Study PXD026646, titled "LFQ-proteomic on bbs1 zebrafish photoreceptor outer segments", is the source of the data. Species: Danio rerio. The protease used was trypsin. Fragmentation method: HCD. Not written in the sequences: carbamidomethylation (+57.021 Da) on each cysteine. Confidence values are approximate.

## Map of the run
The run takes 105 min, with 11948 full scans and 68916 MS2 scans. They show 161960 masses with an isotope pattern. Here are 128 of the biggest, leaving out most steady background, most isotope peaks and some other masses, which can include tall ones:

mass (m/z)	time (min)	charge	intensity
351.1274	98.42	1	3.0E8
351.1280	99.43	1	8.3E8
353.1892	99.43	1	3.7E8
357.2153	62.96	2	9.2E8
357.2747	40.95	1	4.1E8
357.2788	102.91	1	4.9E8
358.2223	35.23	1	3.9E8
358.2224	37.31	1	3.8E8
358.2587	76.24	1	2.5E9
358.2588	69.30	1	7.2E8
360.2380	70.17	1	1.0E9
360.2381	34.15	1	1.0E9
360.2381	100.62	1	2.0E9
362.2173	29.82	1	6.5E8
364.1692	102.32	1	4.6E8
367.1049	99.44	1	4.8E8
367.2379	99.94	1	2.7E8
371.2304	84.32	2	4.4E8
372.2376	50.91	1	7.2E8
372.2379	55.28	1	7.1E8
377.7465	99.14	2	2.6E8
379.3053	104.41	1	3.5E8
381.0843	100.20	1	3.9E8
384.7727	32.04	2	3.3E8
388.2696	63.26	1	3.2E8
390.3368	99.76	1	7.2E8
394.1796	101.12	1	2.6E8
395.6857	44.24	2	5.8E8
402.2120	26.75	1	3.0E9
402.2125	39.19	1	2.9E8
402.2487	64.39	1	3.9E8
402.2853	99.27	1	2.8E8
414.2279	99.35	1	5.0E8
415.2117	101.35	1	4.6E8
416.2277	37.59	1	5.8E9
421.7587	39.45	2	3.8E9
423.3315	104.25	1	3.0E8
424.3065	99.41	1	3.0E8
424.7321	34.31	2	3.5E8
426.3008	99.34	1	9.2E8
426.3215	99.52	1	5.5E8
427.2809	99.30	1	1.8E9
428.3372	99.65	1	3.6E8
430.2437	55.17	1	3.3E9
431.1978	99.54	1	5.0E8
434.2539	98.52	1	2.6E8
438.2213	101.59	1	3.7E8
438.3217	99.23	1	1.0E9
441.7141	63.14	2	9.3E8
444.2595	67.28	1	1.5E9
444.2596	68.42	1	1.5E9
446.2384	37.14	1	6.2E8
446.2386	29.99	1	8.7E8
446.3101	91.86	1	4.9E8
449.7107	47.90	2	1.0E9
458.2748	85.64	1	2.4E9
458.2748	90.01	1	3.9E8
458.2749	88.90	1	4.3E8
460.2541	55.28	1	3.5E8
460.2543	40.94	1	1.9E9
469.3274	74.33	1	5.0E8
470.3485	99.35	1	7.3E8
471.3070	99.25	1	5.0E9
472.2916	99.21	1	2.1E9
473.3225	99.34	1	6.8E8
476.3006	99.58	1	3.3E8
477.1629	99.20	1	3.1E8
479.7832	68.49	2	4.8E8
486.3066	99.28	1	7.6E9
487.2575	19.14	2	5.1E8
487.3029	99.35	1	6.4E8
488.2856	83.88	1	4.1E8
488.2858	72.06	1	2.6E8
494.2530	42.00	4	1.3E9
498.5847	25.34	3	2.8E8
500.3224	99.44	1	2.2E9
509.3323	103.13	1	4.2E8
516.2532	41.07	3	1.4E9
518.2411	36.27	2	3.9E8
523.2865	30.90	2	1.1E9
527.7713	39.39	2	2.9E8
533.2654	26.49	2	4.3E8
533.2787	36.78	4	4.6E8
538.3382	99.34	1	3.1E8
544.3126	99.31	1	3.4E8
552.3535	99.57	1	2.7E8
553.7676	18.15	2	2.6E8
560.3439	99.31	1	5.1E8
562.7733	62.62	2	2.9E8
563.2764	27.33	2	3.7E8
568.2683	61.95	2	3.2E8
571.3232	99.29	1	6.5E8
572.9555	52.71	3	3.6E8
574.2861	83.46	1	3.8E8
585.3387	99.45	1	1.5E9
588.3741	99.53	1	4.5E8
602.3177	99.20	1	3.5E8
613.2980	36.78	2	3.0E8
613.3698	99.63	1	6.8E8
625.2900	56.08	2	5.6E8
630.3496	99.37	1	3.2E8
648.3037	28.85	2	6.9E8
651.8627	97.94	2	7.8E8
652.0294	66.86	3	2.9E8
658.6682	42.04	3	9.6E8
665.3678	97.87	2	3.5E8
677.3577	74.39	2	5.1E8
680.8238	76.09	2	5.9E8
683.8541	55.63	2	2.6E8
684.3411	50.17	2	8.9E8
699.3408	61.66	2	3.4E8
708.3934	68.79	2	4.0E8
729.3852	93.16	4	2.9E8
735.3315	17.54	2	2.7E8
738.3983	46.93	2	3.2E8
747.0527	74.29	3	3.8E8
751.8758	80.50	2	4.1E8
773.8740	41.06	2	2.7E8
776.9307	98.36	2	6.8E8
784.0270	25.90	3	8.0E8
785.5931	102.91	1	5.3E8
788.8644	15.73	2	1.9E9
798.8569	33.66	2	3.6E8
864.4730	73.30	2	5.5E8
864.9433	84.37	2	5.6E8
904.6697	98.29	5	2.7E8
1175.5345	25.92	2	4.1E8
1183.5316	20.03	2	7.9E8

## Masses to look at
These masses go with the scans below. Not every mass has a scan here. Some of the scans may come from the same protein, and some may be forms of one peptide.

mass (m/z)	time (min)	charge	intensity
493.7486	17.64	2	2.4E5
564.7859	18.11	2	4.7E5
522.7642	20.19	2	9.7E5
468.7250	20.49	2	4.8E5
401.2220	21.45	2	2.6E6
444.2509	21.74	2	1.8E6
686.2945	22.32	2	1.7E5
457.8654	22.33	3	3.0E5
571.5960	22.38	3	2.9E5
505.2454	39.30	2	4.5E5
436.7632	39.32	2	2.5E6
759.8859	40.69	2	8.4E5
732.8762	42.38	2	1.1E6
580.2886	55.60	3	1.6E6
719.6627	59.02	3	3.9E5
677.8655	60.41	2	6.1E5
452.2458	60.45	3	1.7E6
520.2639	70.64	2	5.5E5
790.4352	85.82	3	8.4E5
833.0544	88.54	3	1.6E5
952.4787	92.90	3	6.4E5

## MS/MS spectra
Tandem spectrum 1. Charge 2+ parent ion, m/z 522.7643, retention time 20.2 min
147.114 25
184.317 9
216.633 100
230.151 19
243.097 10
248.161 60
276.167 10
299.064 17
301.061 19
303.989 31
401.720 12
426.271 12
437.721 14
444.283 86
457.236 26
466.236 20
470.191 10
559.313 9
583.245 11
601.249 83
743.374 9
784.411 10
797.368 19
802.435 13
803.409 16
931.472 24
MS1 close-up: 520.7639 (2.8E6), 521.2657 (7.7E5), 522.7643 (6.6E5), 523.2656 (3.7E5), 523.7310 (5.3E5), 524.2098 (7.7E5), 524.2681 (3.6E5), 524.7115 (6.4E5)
Candidate: [Acetyl]-AEDKDPVTK
Assignment confidence: 0.99
Fragment ions: y1 = 147.114 | y2-18 = 230.151 | b2 = 243.097 | y2 = 248.161 | y7^2+ = 401.720 | y4-18 = 426.271 | y4 = 444.283 | y8-18^2+ = 457.236 | y8^2+ = 466.236 | y5 = 559.313 | b5-18 = 583.245 | b5 = 601.249 | y7-18 = 784.411 | b7 = 797.368 | y7 = 802.435 | y8 = 931.472

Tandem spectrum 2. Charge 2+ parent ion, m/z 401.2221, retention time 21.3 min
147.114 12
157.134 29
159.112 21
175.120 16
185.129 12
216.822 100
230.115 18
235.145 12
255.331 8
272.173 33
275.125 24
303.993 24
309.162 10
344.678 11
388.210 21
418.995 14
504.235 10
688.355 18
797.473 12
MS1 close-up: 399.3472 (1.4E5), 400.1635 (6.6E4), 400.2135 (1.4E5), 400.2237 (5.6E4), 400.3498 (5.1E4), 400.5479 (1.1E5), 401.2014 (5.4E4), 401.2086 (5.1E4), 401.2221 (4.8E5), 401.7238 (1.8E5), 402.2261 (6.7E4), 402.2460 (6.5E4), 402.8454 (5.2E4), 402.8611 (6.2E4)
Candidate: no reliable match

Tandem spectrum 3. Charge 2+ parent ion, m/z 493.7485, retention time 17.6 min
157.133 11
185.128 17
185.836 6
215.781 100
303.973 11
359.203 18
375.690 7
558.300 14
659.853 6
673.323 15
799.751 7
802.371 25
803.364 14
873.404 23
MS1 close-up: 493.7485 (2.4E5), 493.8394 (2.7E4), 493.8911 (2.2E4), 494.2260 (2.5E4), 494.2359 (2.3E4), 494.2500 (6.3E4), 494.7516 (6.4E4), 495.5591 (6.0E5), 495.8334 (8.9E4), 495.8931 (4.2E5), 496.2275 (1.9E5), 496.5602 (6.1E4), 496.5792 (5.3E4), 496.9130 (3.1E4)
Candidate: LAEDAQPSR
Assignment confidence: 0.99
Fragment ions: a2 = 157.133 | b2 = 185.128 | y3 = 359.203 | y5 = 558.300 | y6 = 673.323 | y7 = 802.371 | y8 = 873.404

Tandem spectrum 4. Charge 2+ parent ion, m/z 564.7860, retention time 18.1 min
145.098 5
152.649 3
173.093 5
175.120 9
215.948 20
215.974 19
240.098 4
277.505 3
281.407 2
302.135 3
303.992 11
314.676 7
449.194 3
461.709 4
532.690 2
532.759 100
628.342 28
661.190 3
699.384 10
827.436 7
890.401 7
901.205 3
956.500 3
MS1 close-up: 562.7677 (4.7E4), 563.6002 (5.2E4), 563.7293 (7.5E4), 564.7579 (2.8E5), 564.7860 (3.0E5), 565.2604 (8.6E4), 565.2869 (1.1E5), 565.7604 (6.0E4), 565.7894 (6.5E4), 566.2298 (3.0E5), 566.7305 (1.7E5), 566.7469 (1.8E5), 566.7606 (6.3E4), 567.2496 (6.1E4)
Candidate: TAEQAPSTAPR
Assignment confidence: 0.99
Fragment ions: a2 = 145.098 | b2 = 173.093 | y1 = 175.120 | b3 = 302.135 | y6^2+ = 314.676 | y6 = 628.342 | y7 = 699.384 | y8 = 827.436

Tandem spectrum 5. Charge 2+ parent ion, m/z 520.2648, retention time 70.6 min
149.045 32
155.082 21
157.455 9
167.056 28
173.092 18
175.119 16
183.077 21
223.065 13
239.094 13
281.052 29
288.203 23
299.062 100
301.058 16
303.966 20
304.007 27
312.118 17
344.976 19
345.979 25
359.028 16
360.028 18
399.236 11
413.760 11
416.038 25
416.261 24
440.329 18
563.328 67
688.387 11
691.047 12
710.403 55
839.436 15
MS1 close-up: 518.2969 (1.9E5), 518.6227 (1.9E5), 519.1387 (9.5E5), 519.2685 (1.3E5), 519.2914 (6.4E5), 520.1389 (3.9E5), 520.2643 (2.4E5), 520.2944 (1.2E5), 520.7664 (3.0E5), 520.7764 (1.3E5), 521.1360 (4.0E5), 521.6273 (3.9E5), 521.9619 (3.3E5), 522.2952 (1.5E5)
Candidate: EAEFFQLR
Assignment confidence: 0.99
Fragment ions: a2 = 173.092 | y1 = 175.119 | b2-18 = 183.077 | y2 = 288.203 | b3-18 = 312.118 | y3-17 = 399.236 | y3 = 416.261 | y4 = 563.328 | y5 = 710.403 | y6 = 839.436

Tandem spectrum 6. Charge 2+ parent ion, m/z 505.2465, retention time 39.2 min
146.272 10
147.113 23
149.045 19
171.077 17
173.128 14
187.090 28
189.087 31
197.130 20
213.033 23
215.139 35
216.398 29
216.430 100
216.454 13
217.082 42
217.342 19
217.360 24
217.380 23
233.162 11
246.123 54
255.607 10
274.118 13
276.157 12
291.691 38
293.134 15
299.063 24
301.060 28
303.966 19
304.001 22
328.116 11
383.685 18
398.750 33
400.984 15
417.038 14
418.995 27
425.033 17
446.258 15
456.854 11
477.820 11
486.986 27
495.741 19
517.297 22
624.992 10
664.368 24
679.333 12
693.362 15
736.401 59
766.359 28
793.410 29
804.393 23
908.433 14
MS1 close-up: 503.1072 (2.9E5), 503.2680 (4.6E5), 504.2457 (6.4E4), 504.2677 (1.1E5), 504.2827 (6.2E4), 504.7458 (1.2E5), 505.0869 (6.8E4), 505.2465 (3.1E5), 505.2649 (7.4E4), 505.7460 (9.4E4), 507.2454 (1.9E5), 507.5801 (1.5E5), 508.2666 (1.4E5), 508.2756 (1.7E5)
Candidate: TDEFAGIEK
Assignment confidence: 0.99
Fragment ions: y1 = 147.113 | a2 = 189.087 | b2 = 217.082 | y2 = 276.157 | b3-18 = 328.116 | y4 = 446.258 | y5 = 517.297 | y6 = 664.368 | y7 = 793.410 | y8 = 908.433

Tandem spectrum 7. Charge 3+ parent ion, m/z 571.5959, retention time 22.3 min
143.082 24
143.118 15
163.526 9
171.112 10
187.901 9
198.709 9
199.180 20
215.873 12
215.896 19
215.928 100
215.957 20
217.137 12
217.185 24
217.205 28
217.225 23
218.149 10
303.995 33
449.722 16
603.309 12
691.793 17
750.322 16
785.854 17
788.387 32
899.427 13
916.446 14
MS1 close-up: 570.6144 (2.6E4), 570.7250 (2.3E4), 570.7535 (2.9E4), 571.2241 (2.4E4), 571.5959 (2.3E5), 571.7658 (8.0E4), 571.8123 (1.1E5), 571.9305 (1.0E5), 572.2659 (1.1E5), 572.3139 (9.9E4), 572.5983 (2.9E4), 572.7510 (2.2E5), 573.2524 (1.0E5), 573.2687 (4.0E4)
Candidate: AAAVENHDGEGDTDIAK
Assignment confidence: 0.60
Runners-up: something unlisted, probability 0.40
Fragment ions: b2 = 143.082 | y2 = 218.149 | y13-18^2+ = 691.793 | y14^2+ = 750.322 | y15^2+ = 785.854

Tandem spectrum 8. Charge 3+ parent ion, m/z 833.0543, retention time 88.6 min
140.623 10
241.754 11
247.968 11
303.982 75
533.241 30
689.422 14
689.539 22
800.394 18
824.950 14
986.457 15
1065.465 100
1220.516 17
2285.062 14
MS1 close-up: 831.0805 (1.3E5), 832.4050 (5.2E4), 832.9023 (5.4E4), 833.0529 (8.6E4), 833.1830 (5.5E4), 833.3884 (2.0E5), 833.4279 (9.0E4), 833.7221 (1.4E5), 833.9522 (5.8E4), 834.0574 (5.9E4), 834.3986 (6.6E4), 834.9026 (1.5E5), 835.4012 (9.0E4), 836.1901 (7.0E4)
Candidate: HSTIFDVGESM[Oxidation]LVPDEFTAEEK
Assignment confidence: 0.60
Runners-up: something unlisted, probability 0.40
Fragment ions: y9^2+ = 533.241 | b7 = 800.394 | b9 = 986.457 | y9 = 1065.465 | b11 = 1220.516

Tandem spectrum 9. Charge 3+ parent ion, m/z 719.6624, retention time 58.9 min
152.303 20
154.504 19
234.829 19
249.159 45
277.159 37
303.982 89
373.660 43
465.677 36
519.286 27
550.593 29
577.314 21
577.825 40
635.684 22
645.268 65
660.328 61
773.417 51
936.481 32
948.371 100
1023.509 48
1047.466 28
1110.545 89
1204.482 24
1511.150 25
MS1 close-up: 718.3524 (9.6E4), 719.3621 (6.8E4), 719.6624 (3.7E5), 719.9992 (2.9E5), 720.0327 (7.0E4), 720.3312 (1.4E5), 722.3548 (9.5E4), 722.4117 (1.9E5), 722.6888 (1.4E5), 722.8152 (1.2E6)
Candidate: HADGTYTSDVSSYLQDQAAK
Assignment confidence: 0.90
Fragment ions: b7^2+ = 373.660 | b6 = 645.268 | y6 = 660.328 | y7 = 773.417 | y8 = 936.481 | b9 = 948.371 | y9 = 1023.509 | y10 = 1110.545

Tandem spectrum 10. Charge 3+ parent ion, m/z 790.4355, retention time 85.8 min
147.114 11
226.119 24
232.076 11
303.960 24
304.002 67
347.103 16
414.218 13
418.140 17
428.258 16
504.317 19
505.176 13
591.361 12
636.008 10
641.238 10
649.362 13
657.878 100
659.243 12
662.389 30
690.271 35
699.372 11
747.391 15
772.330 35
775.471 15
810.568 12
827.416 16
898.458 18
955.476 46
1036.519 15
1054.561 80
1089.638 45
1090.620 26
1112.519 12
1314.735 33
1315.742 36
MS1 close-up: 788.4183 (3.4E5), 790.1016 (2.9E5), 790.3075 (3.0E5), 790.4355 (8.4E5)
Candidate: KVENEVQAGVPQGGSLLASPFLK selected as M+1
Assignment confidence: 0.99
Fragment ions: y1 = 147.114 | int PQ = 226.119 | b7^2+ = 414.218 | y4 = 504.317 | y5 = 591.361 | y13-17^2+ = 649.362 | y13^2+ = 657.878 | y6 = 662.389 | b6 = 699.372 | y7 = 775.471 | b7 = 827.416 | b8 = 898.458 | b9 = 955.476 | b10 = 1054.561 | y11 = 1089.638 | y13 = 1314.735 | y13 isotope = 1315.742

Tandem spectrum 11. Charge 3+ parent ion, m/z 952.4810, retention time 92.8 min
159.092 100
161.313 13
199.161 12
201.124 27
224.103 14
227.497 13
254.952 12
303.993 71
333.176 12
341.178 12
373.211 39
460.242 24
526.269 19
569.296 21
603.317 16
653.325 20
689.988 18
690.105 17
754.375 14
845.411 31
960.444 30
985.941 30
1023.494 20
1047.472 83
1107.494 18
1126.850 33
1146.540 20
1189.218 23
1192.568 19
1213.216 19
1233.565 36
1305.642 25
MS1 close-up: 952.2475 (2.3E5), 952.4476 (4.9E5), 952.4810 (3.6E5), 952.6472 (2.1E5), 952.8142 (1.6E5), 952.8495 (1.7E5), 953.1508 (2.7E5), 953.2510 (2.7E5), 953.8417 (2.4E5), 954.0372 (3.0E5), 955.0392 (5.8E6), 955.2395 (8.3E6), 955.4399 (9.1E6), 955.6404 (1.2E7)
Candidate: DLPSGVGQIQQQLSGLSVSDGNAEDIAR selected as M+1
Assignment confidence: 0.90
Fragment ions: a2 = 201.124 | b6 = 569.296 | y5 = 603.317 | b8 = 754.375 | y8 = 845.411 | y9 = 960.444 | y10 = 1047.472 | y11 = 1146.540 | y12 = 1233.565

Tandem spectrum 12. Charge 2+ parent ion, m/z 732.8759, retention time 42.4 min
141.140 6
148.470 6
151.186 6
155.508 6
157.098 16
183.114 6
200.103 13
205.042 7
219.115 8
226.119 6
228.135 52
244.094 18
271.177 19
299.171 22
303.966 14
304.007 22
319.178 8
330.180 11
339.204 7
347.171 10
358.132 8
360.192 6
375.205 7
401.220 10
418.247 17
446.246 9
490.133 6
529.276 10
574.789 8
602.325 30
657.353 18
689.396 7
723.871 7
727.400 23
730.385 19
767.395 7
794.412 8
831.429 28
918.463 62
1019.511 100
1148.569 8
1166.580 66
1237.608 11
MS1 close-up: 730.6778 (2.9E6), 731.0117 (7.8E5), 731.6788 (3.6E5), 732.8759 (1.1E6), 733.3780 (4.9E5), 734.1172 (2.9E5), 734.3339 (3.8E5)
Candidate: VGAAFTSTQGEQLR
Assignment confidence: 0.99
Fragment ions: b2 = 157.098 | int GAA = 200.103 | int AF = 219.115 | b3 = 228.135 | y2-17 = 271.177 | b4 = 299.171 | int GAAF = 347.171 | b6-18 = 529.276 | y10-18^2+ = 574.789 | y5 = 602.325 | p-18^2+ = 723.871 | y6 = 730.385 | y7 = 831.429 | y8 = 918.463 | y9 = 1019.511 | y10-18 = 1148.569 | y10 = 1166.580 | y11 = 1237.608

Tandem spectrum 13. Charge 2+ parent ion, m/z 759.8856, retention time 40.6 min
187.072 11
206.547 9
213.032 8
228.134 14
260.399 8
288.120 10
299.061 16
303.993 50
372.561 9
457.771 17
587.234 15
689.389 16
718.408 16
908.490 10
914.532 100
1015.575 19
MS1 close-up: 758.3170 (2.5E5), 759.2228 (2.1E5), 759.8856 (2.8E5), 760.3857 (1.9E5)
Candidate: GETSETPVGAATGTIK
Assignment confidence: 0.90
Fragment ions: b2 = 187.072 | int VGA = 228.134 | b3 = 288.120 | y10^2+ = 457.771 | b6-18 = 587.234 | y8 = 718.408 | y10 = 914.532 | y11 = 1015.575

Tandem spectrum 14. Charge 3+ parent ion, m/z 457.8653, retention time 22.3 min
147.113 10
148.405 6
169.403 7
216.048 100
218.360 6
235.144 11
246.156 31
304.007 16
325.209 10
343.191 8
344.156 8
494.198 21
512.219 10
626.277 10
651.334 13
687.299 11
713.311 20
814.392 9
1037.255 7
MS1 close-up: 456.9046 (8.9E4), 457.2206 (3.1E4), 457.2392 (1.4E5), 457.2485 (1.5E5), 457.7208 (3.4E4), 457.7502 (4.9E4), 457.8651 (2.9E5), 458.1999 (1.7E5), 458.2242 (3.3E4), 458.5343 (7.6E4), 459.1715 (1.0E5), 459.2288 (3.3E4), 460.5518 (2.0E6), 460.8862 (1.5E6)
Candidate: HSEGTFSNDYSK
Assignment confidence: 0.90
Fragment ions: y1 = 147.113 | b5-18 = 494.198 | b5 = 512.219 | y5 = 626.277 | y6 = 713.311

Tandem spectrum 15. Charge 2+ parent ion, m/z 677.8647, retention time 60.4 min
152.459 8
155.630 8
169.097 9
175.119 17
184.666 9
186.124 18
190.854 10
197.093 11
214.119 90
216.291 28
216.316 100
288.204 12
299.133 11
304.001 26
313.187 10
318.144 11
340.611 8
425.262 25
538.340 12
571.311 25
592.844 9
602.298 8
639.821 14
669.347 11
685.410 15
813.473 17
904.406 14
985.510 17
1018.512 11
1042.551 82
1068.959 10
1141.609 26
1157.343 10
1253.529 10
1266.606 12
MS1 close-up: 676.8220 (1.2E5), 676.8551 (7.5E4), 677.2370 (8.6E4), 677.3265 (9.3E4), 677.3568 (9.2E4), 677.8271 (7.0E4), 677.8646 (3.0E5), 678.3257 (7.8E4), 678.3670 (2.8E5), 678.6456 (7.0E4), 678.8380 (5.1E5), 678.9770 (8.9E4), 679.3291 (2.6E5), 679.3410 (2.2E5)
Candidate: VNVGGDQFIHLR
Assignment confidence: 0.99
Fragment ions: y1 = 175.119 | a2 = 186.124 | b2-17 = 197.093 | b2 = 214.119 | y2 = 288.204 | b3 = 313.187 | y3 = 425.262 | y4 = 538.340 | y10^2+ = 571.311 | p-17^2+ = 669.347 | y5 = 685.410 | y6 = 813.473 | y8 = 985.510 | y9 = 1042.551 | y10 = 1141.609

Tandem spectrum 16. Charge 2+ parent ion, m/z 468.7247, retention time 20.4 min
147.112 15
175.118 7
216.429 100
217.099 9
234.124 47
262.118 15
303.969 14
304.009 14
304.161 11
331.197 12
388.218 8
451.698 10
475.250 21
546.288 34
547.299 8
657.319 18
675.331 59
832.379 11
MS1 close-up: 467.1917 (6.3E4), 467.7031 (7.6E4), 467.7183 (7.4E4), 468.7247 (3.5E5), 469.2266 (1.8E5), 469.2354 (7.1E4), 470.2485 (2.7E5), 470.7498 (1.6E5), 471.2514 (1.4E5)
Candidate: NFEASGPSK
Assignment confidence: 0.99
Fragment ions: y1 = 147.112 | a2 = 234.124 | b2 = 262.118 | y3 = 331.197 | y4 = 388.218 | y5 = 475.250 | y6 = 546.288 | y7-18 = 657.319 | y7 = 675.331

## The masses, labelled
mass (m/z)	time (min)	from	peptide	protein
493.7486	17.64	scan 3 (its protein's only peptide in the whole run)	LAEDAQPSR	kcnj11l (rests on one peptide)
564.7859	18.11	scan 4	TAEQAPSTAPR	Receptor-type tyrosine-protein phosphatase delta isoform X1 (A0AC58G270)
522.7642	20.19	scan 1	[Acetyl]-AEDKDPVTK	slc35a4
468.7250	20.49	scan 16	NFEASGPSK	ilf3
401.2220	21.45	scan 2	unknown	-
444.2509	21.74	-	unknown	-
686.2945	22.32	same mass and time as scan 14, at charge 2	HSEGTFSNDYSK	gcgb
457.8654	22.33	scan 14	HSEGTFSNDYSK	gcgb
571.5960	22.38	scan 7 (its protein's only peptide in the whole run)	AAAVENHDGEGDTDIAK (uncertain)	metap2b, if the peptide is right (rests on one peptide)
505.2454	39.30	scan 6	TDEFAGIEK	coq8b
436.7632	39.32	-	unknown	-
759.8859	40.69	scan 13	GETSETPVGAATGTIK	coq8b
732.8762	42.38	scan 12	VGAAFTSTQGEQLR	coq8b
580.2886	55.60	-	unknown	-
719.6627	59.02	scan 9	HADGTYTSDVSSYLQDQAAK	gcgb
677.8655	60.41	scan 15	VNVGGDQFIHLR	cst14b.1
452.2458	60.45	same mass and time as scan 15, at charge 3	VNVGGDQFIHLR	cst14b.1
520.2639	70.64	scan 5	EAEFFQLR	a variant or close relative of kctd12.2
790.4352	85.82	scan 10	KVENEVQAGVPQGGSLLASPFLK selected as M+1	slc35a4
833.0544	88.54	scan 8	HSTIFDVGESM[Oxidation]LVPDEFTAEEK (uncertain)	slc25a25b, if the peptide is right
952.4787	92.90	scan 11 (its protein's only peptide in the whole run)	DLPSGVGQIQQQLSGLSVSDGNAEDIAR selected as M+1	paip2b (rests on one peptide)

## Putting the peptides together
- Scans 1 and 10: 2 peptides of Probable UDP-sugar transporter protein SLC35A4 isoform X1 (slc35a4, A0AC58H735). These scans cover residues 2-10 and 27-49 of its 104 residues.
- Scans 6, 12 and 13: 3 peptides of Atypical kinase COQ8B, mitochondrial (coq8b, A3QJU3). These scans cover residues 16-29, 65-73 and 102-117 of its 624 residues.
- Scans 9 and 14: 2 peptides of Glucagon b (gcgb, B0R1C3). These scans cover residues 53-64 and 91-110 of its 124 residues.